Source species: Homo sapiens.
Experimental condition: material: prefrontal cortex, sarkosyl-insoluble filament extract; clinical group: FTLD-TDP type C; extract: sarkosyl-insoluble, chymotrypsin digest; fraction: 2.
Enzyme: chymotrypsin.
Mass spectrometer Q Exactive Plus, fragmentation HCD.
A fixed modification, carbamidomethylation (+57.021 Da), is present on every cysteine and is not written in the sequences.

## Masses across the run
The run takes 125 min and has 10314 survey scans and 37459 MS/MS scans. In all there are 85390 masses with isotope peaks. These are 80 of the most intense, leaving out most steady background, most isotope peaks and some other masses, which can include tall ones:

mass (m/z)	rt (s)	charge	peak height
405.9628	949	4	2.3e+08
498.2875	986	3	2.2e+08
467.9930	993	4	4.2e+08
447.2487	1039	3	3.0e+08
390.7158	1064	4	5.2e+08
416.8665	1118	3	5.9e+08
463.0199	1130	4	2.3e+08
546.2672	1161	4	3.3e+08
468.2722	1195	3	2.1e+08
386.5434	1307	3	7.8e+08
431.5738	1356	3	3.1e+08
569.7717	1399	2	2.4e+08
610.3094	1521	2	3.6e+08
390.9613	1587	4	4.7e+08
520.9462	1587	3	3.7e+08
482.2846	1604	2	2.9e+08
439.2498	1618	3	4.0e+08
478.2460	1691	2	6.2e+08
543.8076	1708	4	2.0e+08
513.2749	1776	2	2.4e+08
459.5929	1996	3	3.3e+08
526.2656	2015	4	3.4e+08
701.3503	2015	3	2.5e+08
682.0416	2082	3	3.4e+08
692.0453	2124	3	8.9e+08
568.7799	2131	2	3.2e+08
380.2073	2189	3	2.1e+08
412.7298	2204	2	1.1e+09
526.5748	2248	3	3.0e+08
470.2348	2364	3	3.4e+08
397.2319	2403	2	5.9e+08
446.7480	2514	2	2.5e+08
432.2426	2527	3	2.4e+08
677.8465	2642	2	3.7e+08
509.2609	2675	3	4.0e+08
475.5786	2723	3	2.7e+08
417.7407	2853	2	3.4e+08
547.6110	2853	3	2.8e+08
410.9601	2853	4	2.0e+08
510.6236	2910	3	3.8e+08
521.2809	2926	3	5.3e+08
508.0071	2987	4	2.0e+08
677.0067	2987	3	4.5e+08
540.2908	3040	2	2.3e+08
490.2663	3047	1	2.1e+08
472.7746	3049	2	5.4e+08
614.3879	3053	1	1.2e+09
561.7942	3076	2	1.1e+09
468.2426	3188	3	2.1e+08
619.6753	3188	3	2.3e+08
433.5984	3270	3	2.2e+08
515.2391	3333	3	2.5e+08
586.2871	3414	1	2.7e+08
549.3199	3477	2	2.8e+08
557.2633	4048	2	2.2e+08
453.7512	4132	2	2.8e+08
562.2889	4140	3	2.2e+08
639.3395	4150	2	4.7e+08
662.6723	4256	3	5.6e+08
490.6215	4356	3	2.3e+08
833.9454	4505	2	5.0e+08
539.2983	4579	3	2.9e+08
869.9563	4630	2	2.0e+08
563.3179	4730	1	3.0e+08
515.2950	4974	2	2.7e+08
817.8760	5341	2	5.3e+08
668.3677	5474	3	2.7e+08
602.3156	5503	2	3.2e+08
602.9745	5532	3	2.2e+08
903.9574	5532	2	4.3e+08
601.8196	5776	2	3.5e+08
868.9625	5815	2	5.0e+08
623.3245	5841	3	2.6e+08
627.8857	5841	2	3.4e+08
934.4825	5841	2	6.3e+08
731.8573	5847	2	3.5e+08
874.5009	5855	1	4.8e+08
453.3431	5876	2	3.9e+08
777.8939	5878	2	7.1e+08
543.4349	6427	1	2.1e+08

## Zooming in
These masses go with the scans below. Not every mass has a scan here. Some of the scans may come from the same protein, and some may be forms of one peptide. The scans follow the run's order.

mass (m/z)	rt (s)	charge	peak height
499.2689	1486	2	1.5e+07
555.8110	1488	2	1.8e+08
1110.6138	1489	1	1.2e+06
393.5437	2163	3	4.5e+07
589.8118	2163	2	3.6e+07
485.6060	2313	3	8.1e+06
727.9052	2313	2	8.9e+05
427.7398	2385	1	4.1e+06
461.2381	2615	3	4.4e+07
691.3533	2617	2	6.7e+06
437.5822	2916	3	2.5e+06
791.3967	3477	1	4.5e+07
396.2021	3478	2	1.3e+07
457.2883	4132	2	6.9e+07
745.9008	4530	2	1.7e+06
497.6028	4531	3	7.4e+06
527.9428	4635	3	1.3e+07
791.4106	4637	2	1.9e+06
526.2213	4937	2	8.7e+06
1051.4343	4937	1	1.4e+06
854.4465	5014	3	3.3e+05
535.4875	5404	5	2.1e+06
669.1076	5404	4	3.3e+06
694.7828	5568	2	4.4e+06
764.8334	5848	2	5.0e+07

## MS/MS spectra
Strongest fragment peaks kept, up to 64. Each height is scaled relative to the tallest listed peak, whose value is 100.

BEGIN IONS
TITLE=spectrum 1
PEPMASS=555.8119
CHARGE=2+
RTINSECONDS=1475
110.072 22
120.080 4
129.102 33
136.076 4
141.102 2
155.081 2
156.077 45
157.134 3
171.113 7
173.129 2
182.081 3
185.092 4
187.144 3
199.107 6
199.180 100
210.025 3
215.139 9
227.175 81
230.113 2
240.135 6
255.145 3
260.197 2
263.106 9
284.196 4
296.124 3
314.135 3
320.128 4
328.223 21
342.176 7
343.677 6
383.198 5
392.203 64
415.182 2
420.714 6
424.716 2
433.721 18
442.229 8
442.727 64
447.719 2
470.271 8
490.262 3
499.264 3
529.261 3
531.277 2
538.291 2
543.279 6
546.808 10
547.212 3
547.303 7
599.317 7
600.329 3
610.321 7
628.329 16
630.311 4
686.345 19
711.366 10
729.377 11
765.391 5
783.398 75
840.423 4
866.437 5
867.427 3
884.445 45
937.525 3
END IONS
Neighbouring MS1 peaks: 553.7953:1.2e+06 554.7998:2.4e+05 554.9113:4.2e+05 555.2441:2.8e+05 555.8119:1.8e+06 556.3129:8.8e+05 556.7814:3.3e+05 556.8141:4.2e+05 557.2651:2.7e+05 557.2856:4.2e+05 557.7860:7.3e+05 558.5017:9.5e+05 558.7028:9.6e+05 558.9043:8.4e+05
Labelled peaks: {"156.077": "y1 +H", "255.145": "y2 +V", "342.176": "y3 +S", "470.271": "y4 +K", "599.317": "y5 +E", "686.345": "y6 +S", "343.677": "y6++", "783.398": "y7 +P", "392.203": "y7++", "884.445": "y8 +T", "442.727": "y8++", "499.264": "y9++ +I", "227.175": "b2 +LI", "328.223": "b3 +T", "765.391": "y7-H2O", "383.198": "y7-H2O++", "866.437": "y8-H2O", "867.427": "y8-NH3", "433.721": "y8-H2O++", "490.262": "y9-H2O++", "937.525": "b9-H2O", "199.180": "a2", "546.808": "precursor-H2O++", "547.303": "precursor-NH3++", "171.113": "TP-CO internal", "185.092": "PS internal", "187.144": "IT-CO internal", "199.107": "TP internal", "215.139": "IT internal", "296.124": "PSE-H2O internal", "314.135": "PSE internal", "415.182": "TPSE internal", "442.229": "PSEK internal", "529.261": "PSEKS internal", "628.329": "PSEKSV internal", "110.072": "Imm-H"}
Best candidate: LITPSEKSVH, probability 0.99

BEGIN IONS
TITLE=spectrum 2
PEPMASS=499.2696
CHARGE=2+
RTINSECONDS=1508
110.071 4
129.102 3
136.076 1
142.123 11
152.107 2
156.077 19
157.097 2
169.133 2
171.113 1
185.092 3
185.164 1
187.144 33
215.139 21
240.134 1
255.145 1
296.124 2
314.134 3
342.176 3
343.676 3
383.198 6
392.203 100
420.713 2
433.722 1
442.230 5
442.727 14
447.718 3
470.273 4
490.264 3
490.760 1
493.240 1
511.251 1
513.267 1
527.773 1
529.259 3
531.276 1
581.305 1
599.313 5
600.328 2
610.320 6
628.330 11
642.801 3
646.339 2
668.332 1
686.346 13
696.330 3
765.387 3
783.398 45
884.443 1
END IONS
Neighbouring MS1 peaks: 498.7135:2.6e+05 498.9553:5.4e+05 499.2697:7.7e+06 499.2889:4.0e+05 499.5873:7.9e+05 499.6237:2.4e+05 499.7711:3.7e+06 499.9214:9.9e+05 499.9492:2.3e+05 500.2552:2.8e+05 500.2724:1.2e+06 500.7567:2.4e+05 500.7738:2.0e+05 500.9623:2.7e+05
Compared with scan 1, the neutral mass is about 113.08 Da lighter. The two peak together, so the shorter may have broken off the longer in the ion source. Shared peaks include that scan's y4, y5, y6, y6++, y7, y7++, y8 and y8++. Moved by the same mass: that scan's b3 to 215.139 (b2 here).
Labelled peaks: {"156.077": "y1 +H", "255.145": "y2 +V", "342.176": "y3 +S", "470.273": "y4 +K", "599.313": "y5 +E", "686.346": "y6 +S", "343.676": "y6++", "783.398": "y7 +P", "392.203": "y7++", "884.443": "y8 +T", "442.727": "y8++", "215.139": "b2 +IT", "581.305": "y5-H2O", "668.332": "y6-H2O", "765.387": "y7-H2O", "383.198": "y7-H2O++", "433.722": "y8-H2O++", "187.144": "a2", "490.264": "precursor-H2O++", "490.760": "precursor-NH3++", "157.097": "PS-CO internal", "185.092": "PS internal", "296.124": "PSE-H2O internal", "314.134": "PSE internal", "442.230": "PSEK internal", "529.259": "PSEKS internal", "628.330": "PSEKSV internal", "110.071": "Imm-H"}
Best candidate: ITPSEKSVH, probability 0.99

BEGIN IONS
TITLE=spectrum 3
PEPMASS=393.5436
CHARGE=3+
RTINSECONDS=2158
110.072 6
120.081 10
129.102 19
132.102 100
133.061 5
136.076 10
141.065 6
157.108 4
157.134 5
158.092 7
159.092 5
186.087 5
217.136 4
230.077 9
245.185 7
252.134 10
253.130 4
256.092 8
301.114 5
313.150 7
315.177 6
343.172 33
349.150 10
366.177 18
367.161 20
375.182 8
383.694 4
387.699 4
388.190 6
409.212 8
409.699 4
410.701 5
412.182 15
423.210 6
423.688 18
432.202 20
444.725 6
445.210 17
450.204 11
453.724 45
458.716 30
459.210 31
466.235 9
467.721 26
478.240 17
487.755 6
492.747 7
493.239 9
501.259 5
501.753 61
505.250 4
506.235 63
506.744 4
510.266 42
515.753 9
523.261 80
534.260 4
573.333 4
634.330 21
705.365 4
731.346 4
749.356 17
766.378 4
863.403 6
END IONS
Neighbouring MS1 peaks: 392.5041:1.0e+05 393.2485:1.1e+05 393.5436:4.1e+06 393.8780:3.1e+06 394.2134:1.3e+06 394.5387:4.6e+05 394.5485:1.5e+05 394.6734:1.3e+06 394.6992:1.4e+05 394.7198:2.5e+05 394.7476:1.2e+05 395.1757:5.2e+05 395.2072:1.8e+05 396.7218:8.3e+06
Labelled peaks: {"132.102": "y1 +L", "245.185": "y2 +L", "343.172": "b3 +RGE", "506.235": "b4 +Y", "634.330": "b5 +K", "749.356": "b6 +D", "375.182": "b6++", "863.403": "b7 +N", "432.202": "b7++", "467.721": "b8++ +A", "731.346": "b6-H2O", "366.177": "b6-H2O++", "423.688": "b7-NH3++", "458.716": "b8-H2O++", "459.210": "b8-NH3++", "515.753": "b9-NH3++", "315.177": "a3", "478.240": "a4", "158.092": "NA-CO internal", "186.087": "NA internal", "230.077": "DN internal", "301.114": "DNA internal", "136.076": "Imm-Y"}
Best candidate: RGEYKDNALL, probability 0.99

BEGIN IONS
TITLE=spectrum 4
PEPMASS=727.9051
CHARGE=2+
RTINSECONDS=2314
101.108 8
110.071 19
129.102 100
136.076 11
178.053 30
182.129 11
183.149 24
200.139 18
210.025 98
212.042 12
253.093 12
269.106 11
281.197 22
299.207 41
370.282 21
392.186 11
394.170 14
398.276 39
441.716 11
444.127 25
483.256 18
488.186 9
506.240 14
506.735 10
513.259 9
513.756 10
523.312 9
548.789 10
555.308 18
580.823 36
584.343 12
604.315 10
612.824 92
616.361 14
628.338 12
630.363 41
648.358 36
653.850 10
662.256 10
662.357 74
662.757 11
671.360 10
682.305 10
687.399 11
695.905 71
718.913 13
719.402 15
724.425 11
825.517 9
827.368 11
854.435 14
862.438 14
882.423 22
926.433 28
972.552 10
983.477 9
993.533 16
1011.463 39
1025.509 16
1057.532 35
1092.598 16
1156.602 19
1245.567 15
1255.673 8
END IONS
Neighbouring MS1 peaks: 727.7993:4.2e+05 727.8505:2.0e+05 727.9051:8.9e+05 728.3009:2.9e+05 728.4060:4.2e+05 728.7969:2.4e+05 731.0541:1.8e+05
Labelled peaks: {"483.256": "y4", "1057.532": "y9", "1156.602": "y10 +V", "1255.673": "y11 +V", "628.338": "y11++", "200.139": "b2 +KA", "299.207": "b3 +V", "398.276": "b4 +V", "584.343": "b6 +GE", "825.517": "b8 +KI", "972.552": "b9 +M(ox)", "555.308": "b10++ +H", "612.824": "b11++ +D", "662.357": "b12++ +V", "854.435": "y7-NH3", "983.477": "y8-NH3", "993.533": "y9-CH4SO", "1092.598": "y10-CH4SO", "182.129": "b2-H2O", "281.197": "b3-H2O", "604.315": "b11-NH3++", "653.850": "b12-NH3++", "101.108": "a1", "370.282": "a4", "695.905": "precursor-CH4SO++", "110.071": "Imm-H"}
Best candidate: KAVVGEKIM(ox)HDVI, probability 0.99

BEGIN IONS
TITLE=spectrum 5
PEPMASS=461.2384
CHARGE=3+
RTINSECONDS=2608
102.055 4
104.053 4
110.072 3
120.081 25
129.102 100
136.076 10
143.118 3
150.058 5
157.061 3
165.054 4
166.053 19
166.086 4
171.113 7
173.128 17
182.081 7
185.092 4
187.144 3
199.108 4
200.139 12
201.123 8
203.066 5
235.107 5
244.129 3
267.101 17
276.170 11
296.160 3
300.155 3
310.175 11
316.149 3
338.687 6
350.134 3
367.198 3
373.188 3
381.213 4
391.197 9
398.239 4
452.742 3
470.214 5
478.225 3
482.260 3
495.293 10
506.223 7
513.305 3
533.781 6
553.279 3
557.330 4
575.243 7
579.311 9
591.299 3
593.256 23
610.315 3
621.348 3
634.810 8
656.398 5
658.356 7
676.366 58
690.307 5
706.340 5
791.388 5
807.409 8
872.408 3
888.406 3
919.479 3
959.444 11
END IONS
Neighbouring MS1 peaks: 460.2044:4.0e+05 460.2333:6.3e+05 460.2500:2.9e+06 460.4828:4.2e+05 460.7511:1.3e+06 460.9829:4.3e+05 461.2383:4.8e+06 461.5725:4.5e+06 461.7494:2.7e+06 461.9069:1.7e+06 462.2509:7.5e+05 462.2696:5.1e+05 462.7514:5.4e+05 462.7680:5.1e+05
Labelled peaks: {"182.081": "y1 +Y", "310.175": "y2 +K", "381.213": "y3 +A", "482.260": "y4 +T", "579.311": "y5 +P", "676.366": "y6 +P", "338.687": "y6++", "791.388": "y7 +D", "919.479": "y8 +K", "533.781": "y9++ +F", "591.299": "y10++ +D", "634.810": "y11++ +S", "201.123": "b2 +IS", "316.149": "b3 +D", "296.160": "b5++ +FK", "706.340": "b6 +D", "658.356": "y6-H2O", "173.128": "a2", "350.134": "SDF internal", "367.198": "PPTA internal", "391.197": "DFK internal", "398.239": "PTAK internal", "495.293": "PPTAK internal", "506.223": "DFKD internal", "120.081": "Imm-F", "136.076": "Imm-Y"}
Best candidate: ISDFKDPPTAKY, probability 0.99

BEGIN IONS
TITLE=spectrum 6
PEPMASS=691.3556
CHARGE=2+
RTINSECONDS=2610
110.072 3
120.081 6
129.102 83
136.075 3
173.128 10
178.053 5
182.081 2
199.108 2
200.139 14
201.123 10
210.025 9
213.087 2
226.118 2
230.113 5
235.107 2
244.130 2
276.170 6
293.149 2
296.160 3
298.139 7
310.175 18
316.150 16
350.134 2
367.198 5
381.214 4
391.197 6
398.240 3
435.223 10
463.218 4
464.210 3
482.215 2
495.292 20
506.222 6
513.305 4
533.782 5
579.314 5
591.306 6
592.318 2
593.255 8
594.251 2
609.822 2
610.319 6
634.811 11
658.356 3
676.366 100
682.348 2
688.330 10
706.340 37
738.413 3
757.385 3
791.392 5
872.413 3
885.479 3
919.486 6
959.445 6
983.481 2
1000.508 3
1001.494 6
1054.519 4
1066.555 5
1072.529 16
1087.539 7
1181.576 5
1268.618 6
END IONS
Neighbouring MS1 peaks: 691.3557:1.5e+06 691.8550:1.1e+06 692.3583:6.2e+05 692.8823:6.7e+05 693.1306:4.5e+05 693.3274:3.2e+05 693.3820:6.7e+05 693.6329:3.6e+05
The same neutral mass as scan 5, at another charge and at about the same time. Recurring here: scan 5's y2, y3, y5, y6, y7, y8, y9++ and y11++.
Labelled peaks: {"182.081": "y1 +Y", "310.175": "y2 +K", "381.214": "y3 +A", "579.314": "y5 +PT", "676.366": "y6 +P", "791.392": "y7 +D", "919.486": "y8 +K", "1066.555": "y9 +F", "533.782": "y9++", "1181.576": "y10 +D", "1268.618": "y11 +S", "634.811": "y11++", "201.123": "b2 +IS", "316.150": "b3 +D", "463.218": "b4 +F", "706.340": "b6 +KD", "1001.494": "b9 +PPT", "1072.529": "b10 +A", "293.149": "y2-NH3", "658.356": "y6-H2O", "298.139": "b3-H2O", "688.330": "b6-H2O", "983.481": "b9-H2O", "1054.519": "b10-H2O", "173.128": "a2", "435.223": "a4", "682.348": "precursor-H2O++", "199.108": "PT internal", "200.139": "AK internal", "213.087": "DP internal", "244.130": "KD internal", "276.170": "FK internal", "296.160": "PPT internal", "350.134": "SDF internal", "367.198": "PPTA internal", "391.197": "DFK internal", "398.240": "PTAK internal", "495.292": "PPTAK internal", "506.222": "DFKD internal", "120.081": "Imm-F", "136.075": "Imm-Y"}
Best candidate: ISDFKDPPTAKY, probability 0.99

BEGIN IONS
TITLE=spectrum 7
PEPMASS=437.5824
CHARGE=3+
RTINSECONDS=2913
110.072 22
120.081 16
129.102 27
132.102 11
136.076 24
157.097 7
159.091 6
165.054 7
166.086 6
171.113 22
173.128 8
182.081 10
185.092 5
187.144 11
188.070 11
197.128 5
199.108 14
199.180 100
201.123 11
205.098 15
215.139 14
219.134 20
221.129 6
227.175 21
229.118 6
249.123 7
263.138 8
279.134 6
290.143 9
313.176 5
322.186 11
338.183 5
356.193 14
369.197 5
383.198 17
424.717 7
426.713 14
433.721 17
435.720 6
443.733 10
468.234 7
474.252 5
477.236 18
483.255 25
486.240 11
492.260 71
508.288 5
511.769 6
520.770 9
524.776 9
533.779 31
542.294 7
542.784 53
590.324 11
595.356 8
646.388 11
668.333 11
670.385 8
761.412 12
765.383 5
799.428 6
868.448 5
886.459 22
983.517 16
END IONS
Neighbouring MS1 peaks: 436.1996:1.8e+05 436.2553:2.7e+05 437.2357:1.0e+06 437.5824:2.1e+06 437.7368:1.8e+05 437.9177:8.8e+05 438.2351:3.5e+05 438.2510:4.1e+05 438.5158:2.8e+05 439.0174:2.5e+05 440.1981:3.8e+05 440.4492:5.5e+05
Against scan 1, this peptide measures about 200.12 Da heavier. The peaks in common include scan 1's b2. Shifted by that mass: scan 1's y1 to 356.193 (y3 here), y3 to 542.294 (y5 here), y4 to 670.385 (y6 here), y5 to 799.428 (y7 here), y6 to 886.459 (y8 here).
Labelled peaks: {"132.102": "y1 +L", "219.134": "y2 +S", "356.193": "y3 +H", "542.294": "y5 +SV", "670.385": "y6 +K", "799.428": "y7 +E", "886.459": "y8 +S", "443.733": "y8++", "983.517": "y9 +P", "492.260": "y9++", "542.784": "y10++ +T", "227.175": "b2 +LI", "590.324": "b11++", "201.123": "y2-H2O", "338.183": "y3-H2O", "868.448": "y8-H2O", "483.255": "y9-H2O++", "533.779": "y10-H2O++", "199.180": "a2", "157.097": "PS-CO internal", "171.113": "TP-CO internal", "185.092": "PS internal", "187.144": "IT-CO internal", "197.128": "IT-H2O internal", "199.108": "TP internal", "215.139": "IT internal", "110.072": "Imm-H"}
Best candidate: LITPSEKSVHSL, probability 0.99

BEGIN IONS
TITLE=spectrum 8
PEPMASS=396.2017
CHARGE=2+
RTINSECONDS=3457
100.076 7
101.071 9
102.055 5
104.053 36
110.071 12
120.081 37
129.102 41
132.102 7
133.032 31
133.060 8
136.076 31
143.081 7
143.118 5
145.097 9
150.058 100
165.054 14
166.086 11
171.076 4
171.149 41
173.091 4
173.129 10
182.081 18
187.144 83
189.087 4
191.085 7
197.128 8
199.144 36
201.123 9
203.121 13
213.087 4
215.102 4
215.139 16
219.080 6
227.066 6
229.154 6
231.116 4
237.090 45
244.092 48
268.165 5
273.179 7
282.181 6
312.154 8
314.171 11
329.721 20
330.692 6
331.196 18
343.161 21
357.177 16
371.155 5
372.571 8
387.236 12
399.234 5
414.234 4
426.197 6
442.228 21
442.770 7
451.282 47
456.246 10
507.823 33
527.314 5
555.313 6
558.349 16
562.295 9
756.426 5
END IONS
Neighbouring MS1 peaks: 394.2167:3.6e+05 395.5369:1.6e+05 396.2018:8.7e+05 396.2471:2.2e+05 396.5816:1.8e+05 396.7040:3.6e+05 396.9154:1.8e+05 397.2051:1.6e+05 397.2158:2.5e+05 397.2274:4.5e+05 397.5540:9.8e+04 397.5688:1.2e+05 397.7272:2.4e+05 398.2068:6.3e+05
Labelled peaks: {"150.058": "y1 +M", "237.090": "y2 +S", "199.144": "b2 +VV", "314.171": "b3 +D", "442.228": "b4 +Q", "555.313": "b5 +L", "219.080": "y2-H2O", "171.149": "a2", "414.234": "a4", "527.314": "a5", "343.161": "VDQ internal", "357.177": "DQL internal", "456.246": "VDQL internal", "101.071": "Imm-Q", "104.053": "Imm-M"}
Best candidate: VVDQLSM, probability 0.99

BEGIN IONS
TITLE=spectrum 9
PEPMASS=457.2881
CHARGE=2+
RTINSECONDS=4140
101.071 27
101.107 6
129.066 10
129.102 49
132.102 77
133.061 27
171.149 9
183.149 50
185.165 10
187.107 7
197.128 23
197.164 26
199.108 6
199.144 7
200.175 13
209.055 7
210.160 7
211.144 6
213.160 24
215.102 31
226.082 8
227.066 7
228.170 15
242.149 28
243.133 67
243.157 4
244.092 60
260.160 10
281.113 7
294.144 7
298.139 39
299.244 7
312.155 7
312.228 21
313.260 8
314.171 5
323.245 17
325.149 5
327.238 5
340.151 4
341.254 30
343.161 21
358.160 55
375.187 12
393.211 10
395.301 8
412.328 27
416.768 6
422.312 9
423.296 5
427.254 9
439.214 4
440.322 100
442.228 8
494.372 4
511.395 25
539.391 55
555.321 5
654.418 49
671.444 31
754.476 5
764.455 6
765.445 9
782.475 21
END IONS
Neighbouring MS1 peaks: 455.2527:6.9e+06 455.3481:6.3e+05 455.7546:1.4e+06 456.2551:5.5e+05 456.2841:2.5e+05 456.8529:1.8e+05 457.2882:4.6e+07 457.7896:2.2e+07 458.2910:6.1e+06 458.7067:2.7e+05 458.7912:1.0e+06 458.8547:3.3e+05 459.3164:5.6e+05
Labelled peaks: {"132.102": "y1 +L", "260.160": "y2 +Q", "375.187": "y3 +D", "228.170": "b2 +KV", "341.254": "b3 +L", "440.322": "b4 +V", "539.391": "b5 +V", "654.418": "b6 +D", "782.475": "b7 +Q", "242.149": "y2-H2O", "243.133": "y2-NH3", "358.160": "y3-NH3", "210.160": "b2-H2O", "211.144": "b2-NH3", "323.245": "b3-H2O", "422.312": "b4-H2O", "423.296": "b4-NH3", "765.445": "b7-NH3", "101.107": "a1", "200.175": "a2", "313.260": "a3", "412.328": "a4", "511.395": "a5", "754.476": "a7", "171.149": "VV-CO internal", "185.165": "VL-CO internal", "187.107": "VD-CO internal", "199.144": "VV internal", "213.160": "VL internal", "215.102": "VD internal", "244.092": "DQ internal", "312.228": "VLV internal", "314.171": "VVD internal", "343.161": "VDQ internal", "427.254": "LVVD internal", "442.228": "VVDQ internal", "101.071": "Imm-Q"}
Best candidate: KVLVVDQL, probability 0.99

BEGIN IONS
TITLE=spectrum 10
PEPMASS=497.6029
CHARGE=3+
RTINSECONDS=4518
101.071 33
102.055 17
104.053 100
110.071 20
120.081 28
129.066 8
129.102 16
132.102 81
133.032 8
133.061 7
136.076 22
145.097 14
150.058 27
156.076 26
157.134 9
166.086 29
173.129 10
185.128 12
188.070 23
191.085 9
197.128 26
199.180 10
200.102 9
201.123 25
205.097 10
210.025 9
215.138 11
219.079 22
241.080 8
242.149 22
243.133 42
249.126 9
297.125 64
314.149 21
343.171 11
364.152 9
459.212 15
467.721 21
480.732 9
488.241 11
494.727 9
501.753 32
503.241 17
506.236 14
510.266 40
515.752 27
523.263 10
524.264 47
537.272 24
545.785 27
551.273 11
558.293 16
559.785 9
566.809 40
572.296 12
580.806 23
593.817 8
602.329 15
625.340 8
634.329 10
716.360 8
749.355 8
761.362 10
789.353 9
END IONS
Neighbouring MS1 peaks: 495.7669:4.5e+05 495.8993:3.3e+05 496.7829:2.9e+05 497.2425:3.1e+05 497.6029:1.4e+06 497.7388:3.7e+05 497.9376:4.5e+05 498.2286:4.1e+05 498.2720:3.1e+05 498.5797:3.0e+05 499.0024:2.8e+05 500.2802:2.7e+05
Relative to scan 3, this peptide measures about 312.18 Da heavier. The peaks in common include scan 3's b3, b4, b5, b6, b8++ and y1.
Labelled peaks: {"132.102": "y1 +L", "343.171": "b3 +RGE", "506.236": "b4 +Y", "634.329": "b5 +K", "749.355": "b6 +D", "467.721": "b8++ +NA", "524.264": "b9++ +L", "580.806": "b10++ +L", "242.149": "y2-H2O", "243.133": "y2-NH3", "459.212": "b8-NH3++", "515.752": "b9-NH3++", "572.296": "b10-NH3++", "101.071": "Imm-Q", "102.055": "Imm-E", "136.076": "Imm-Y"}
Best candidate: RGEYKDNALLAQL, probability 0.99

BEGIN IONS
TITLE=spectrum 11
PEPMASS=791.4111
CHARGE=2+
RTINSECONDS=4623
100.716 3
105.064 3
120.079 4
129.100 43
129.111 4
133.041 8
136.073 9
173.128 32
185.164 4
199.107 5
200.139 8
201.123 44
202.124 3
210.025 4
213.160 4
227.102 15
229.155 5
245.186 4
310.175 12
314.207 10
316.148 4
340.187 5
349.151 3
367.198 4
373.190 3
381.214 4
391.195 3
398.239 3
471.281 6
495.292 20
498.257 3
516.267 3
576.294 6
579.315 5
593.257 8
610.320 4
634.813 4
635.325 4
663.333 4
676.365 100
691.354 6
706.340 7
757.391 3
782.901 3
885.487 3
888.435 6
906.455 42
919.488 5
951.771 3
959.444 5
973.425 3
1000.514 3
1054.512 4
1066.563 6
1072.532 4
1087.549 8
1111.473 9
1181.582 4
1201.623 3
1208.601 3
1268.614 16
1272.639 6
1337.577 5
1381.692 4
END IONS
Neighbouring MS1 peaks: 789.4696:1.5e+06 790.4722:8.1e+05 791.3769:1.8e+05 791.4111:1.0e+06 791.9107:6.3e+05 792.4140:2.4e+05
Relative to scan 6, this peptide measures about 200.11 Da heavier. The peaks in common include that scan's y3, y5, y6, y8, y9, y10, y11 and y11++. Shifted by that mass: that scan's b3 to 516.267 (b5 here), b4 to 663.333 (b6 here), b6 to 906.455 (b8 here), b10 to 1272.639 (b12 here).
Labelled peaks: {"310.175": "y2 +KY", "381.214": "y3 +A", "579.315": "y5 +PT", "676.365": "y6 +P", "919.488": "y8 +KD", "1066.563": "y9 +F", "1181.582": "y10 +D", "1268.614": "y11 +S", "634.813": "y11++", "1381.692": "y12 +I", "691.354": "y12++", "201.123": "b2 +SL", "314.207": "b3 +I", "516.267": "b5 +SD", "663.333": "b6 +F", "906.455": "b8 +KD", "1272.639": "b12", "498.257": "b5-H2O", "888.435": "b8-H2O", "173.128": "a2", "782.901": "precursor-NH3++", "199.107": "PT internal", "200.139": "AK internal", "316.148": "ISD internal", "367.198": "PPTA internal", "391.195": "DFK internal", "398.239": "PTAK internal", "495.292": "PPTAK internal", "120.079": "Imm-F", "136.073": "Imm-Y"}
Best candidate: SLISDFKDPPTAKY, probability 0.99

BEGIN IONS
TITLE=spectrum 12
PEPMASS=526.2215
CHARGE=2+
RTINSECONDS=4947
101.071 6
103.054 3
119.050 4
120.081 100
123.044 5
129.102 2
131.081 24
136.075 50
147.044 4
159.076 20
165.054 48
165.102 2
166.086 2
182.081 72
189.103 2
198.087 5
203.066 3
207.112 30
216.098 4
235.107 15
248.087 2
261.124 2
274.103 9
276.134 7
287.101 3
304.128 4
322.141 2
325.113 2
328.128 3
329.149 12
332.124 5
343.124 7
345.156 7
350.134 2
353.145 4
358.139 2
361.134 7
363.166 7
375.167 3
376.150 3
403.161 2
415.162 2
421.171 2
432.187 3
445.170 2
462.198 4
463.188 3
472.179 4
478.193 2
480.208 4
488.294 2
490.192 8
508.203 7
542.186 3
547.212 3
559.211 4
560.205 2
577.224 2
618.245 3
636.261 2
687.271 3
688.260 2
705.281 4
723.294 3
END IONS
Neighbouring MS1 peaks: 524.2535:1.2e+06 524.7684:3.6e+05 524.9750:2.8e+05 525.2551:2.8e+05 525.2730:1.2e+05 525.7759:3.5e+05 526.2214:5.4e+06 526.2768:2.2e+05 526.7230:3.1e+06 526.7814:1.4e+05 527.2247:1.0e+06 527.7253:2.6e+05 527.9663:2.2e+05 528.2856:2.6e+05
Labelled peaks: {"182.081": "y1 +Y", "329.149": "y2 +F", "159.076": "b2 +SA", "274.103": "b3 +D", "361.134": "b4 +S", "508.203": "b5 +F", "636.261": "b6 +Q", "723.294": "b7 +S", "343.124": "b4-H2O", "490.192": "b5-H2O", "618.245": "b6-H2O", "705.281": "b7-H2O", "131.081": "a2", "480.208": "a5", "198.087": "QS-H2O internal", "203.066": "DS internal", "207.112": "SF-CO internal", "216.098": "QS internal", "235.107": "SF internal", "276.134": "FQ internal", "332.124": "DSF-H2O internal", "345.156": "SFQ-H2O internal", "350.134": "DSF internal", "363.166": "SFQ internal", "421.171": "ADSF internal", "478.193": "DSFQ internal", "101.071": "Imm-Q", "120.081": "Imm-F", "136.075": "Imm-Y"}
Best candidate: SADSFQSFY, probability 0.99

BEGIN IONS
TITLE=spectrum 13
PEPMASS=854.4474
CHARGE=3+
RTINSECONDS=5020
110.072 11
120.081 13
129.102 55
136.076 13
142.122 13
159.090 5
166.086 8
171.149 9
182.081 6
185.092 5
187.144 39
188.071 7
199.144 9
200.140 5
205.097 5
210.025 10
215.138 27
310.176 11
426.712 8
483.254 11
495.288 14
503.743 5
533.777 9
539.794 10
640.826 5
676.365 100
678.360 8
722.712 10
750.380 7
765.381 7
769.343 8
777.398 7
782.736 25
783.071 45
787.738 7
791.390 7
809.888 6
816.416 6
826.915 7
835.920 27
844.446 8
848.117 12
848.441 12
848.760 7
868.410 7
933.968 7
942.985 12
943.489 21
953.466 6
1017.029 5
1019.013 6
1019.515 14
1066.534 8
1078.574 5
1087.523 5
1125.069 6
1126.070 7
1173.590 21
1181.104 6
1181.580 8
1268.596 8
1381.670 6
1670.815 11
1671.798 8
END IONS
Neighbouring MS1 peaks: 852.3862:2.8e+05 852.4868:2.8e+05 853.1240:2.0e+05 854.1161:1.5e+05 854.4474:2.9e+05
Labelled peaks: {"182.081": "y1 +Y", "310.176": "y2 +K", "676.365": "y6", "791.390": "y7 +D", "1181.580": "y10 +DFK", "1268.596": "y11 +S", "1381.670": "y12 +I", "1017.029": "y18++", "1125.069": "y20++ +SE", "750.380": "y20+++", "1173.590": "y21++ +P", "782.736": "y21+++", "816.416": "y22+++ +T", "215.138": "b2 +IT", "1066.534": "b10", "533.777": "b10++", "942.985": "b17++", "1126.070": "b21++", "933.968": "b17-H2O++", "1181.104": "b22-H2O++", "187.144": "a2", "848.117": "precursor-H2O+++", "848.441": "precursor-NH3+++", "185.092": "PS internal", "200.140": "AK internal", "495.288": "PPTAK internal", "110.072": "Imm-H", "120.081": "Imm-F", "136.076": "Imm-Y", "783.071": "y21+++ iso1", "943.489": "b17++ iso1"}
Best candidate: ITPSEKSVHSLISDFKDPPTAKY picked at isotope +1, probability 0.90

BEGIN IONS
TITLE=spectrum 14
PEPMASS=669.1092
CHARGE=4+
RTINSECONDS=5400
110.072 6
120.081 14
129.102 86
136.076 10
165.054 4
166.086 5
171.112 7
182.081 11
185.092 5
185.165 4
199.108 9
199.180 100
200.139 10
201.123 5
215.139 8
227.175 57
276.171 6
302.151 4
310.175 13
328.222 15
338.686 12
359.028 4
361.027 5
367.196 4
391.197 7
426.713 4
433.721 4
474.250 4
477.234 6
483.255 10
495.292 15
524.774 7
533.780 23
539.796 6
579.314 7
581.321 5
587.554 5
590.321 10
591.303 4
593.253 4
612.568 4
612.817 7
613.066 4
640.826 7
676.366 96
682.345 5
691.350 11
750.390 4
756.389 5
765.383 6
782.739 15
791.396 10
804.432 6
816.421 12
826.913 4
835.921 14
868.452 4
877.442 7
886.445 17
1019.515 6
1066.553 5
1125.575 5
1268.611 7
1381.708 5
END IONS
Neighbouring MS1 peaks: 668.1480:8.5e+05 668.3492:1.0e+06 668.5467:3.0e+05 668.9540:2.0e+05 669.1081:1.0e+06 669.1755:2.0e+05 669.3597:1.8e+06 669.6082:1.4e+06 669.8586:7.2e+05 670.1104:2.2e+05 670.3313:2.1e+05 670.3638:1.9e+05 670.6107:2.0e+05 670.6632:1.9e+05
Compared with scan 11, the neutral mass is about 1091.60 Da heavier. Recurring here: that scan's y2, y5, y6, y9, y11, y12 and y12++.
Labelled peaks: {"182.081": "y1 +Y", "310.175": "y2 +K", "579.314": "y5 +PTA", "676.366": "y6 +P", "338.686": "y6++", "791.396": "y7 +D", "1066.553": "y9 +FK", "533.780": "y9++", "591.303": "y10++ +D", "1268.611": "y11 +S", "1381.708": "y12 +I", "691.350": "y12++", "750.390": "y20+++", "782.739": "y21+++ +P", "816.421": "y22+++ +T", "612.568": "y22++++", "227.175": "b2 +LI", "328.222": "b3 +T", "590.321": "b11++", "804.432": "b15++", "524.774": "y9-H2O++", "682.345": "y12-H2O++", "581.321": "b11-H2O++", "199.180": "a2", "171.112": "TP-CO internal", "185.092": "PS internal", "199.108": "TP internal", "200.139": "AK internal", "201.123": "SL internal", "215.139": "IT internal", "276.171": "FK internal", "367.196": "PPTA internal", "391.197": "DFK internal", "495.292": "PPTAK internal", "110.072": "Imm-H", "120.081": "Imm-F", "136.076": "Imm-Y", "612.817": "y22++++ iso1", "613.066": "y22++++ iso2"}
Best candidate: LITPSEKSVHSLISDFKDPPTAKY, probability 0.99

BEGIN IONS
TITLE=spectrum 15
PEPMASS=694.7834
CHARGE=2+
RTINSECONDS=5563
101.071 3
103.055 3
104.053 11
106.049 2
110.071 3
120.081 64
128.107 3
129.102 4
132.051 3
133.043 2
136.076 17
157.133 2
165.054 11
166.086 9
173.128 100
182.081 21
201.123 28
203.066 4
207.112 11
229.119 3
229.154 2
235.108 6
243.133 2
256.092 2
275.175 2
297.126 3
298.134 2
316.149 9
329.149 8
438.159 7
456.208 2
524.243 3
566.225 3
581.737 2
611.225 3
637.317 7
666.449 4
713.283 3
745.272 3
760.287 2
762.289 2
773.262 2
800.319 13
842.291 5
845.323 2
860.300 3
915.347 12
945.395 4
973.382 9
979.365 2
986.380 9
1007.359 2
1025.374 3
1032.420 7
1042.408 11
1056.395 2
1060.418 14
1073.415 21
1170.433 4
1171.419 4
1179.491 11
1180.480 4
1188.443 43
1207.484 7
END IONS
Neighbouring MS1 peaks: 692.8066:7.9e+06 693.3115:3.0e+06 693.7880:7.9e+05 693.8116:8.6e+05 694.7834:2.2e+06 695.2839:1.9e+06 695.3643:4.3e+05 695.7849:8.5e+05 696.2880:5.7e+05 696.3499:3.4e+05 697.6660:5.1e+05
Compared with scan 12, this peptide measures about 337.12 Da heavier. The peaks in common include that scan's y1 and y2. Moved by the same mass: that scan's b3 to 611.225 (b6 here), b5 to 845.323 (b8 here), b6 to 973.382 (b9 here), b7 to 1060.418 (b10 here).
Labelled peaks: {"182.081": "y1 +Y", "329.149": "y2 +F", "915.347": "y7", "986.380": "y8 +A", "1073.415": "y9 +S", "1188.443": "y10 +D", "201.123": "b2 +SL", "316.149": "b3 +D", "611.225": "b6 +SAD(na)", "845.323": "b8 +SF", "973.382": "b9 +Q", "1060.418": "b10 +S", "1207.484": "b11 +F", "1056.395": "y9-NH3", "1170.433": "y10-H2O", "1171.419": "y10-NH3", "456.208": "b5-H2O", "1042.408": "b10-H2O", "173.128": "a2", "945.395": "a9", "1032.420": "a10", "1179.491": "a11", "203.066": "DS internal", "207.112": "SF-CO internal", "229.119": "LD internal", "235.108": "SF internal", "101.071": "Imm-Q", "120.081": "Imm-F", "136.076": "Imm-Y"}
Best candidate: SLDSADSFQSFY with a sodium ion in place of a proton (+21.982 Da); the site is not settled, probability 0.90

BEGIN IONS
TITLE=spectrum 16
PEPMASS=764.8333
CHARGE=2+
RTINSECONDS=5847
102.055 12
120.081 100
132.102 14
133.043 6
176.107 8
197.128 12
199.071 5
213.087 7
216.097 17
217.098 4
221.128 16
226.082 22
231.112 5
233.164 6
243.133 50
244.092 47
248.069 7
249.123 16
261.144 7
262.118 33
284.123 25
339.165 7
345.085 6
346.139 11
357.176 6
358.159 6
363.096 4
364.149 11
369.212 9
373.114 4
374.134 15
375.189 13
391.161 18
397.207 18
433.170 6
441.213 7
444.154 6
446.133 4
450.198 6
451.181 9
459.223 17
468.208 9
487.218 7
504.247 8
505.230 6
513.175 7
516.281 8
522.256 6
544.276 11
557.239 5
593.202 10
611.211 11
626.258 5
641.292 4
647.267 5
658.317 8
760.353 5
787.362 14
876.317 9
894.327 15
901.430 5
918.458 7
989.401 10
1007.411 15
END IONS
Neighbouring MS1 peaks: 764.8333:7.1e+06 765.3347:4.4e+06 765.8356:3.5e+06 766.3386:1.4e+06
Labelled peaks: {"132.102": "y1 +L", "261.144": "y2 +E", "375.189": "y3 +N", "522.256": "y4 +F", "918.458": "y8", "249.123": "b2 +FT", "364.149": "b3 +D", "451.181": "b4 +S", "611.211": "b5 +C", "894.327": "b8 +PDA", "1007.411": "b9 +L", "243.133": "y2-H2O", "357.176": "y3-H2O", "358.159": "y3-NH3", "504.247": "y4-H2O", "505.230": "y4-NH3", "901.430": "y8-NH3", "231.112": "b2-H2O", "346.139": "b3-H2O", "433.170": "b4-H2O", "593.202": "b5-H2O", "876.317": "b8-H2O", "989.401": "b9-H2O", "221.128": "a2", "213.087": "PD internal", "216.097": "NE-CO internal", "226.082": "NE-H2O internal", "244.092": "NE internal", "248.069": "SC internal", "262.118": "FN internal", "284.123": "PDA internal", "345.085": "DSC-H2O internal", "363.096": "DSC internal", "373.114": "CPD internal", "391.161": "FNE internal", "397.207": "PDAL internal", "444.154": "CPDA internal", "544.276": "PDALF internal", "658.317": "PDALFN internal", "102.055": "Imm-E", "120.081": "Imm-F", "133.043": "Imm-C(cam)"}
Best candidate: FTDSCPDALFNEL, probability 0.99

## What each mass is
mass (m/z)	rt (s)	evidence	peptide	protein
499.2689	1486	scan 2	ITPSEKSVH	STXBP1
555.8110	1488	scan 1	LITPSEKSVH	STXBP1
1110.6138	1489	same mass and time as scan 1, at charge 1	LITPSEKSVH	STXBP1
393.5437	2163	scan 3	RGEYKDNALL	STXBP1
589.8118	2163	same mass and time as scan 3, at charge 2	RGEYKDNALL	STXBP1
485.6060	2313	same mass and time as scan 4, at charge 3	KAVVGEKIM(ox)HDVI	STXBP1
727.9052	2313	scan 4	KAVVGEKIM(ox)HDVI	STXBP1
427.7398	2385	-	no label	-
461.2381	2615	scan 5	ISDFKDPPTAKY	STXBP1
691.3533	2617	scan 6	ISDFKDPPTAKY	STXBP1
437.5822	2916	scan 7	LITPSEKSVHSL	STXBP1
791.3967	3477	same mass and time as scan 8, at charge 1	VVDQLSM	STXBP1
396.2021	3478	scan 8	VVDQLSM	STXBP1
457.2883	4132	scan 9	KVLVVDQL	STXBP1
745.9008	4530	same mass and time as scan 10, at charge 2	RGEYKDNALLAQL	STXBP1
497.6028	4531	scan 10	RGEYKDNALLAQL	STXBP1
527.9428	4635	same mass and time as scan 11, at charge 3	SLISDFKDPPTAKY	STXBP1
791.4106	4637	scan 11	SLISDFKDPPTAKY	STXBP1
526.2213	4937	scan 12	SADSFQSFY	STXBP1
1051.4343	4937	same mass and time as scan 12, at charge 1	SADSFQSFY	STXBP1
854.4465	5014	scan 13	ITPSEKSVHSLISDFKDPPTAKY picked at isotope +1	STXBP1
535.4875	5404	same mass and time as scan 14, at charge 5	LITPSEKSVHSLISDFKDPPTAKY	STXBP1
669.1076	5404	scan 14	LITPSEKSVHSLISDFKDPPTAKY	STXBP1
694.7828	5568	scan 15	SLDSADSFQSFY and a sodium ion in place of a proton (+21.982 Da), position not fixed by the fragments	STXBP1
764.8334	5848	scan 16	FTDSCPDALFNEL	STXBP1

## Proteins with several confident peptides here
- Scans 1, 2, 3, 4, 5, 6, 7, 8, 9, 10, 11, 12, 13, 14, 15 and 16: 15 peptides of Syntaxin-binding protein 1 (STXBP1, P61764). These scans cover residues 7-19, 29-38, 76-99, 106-118, 146-157 and 192-204 of its 594 residues.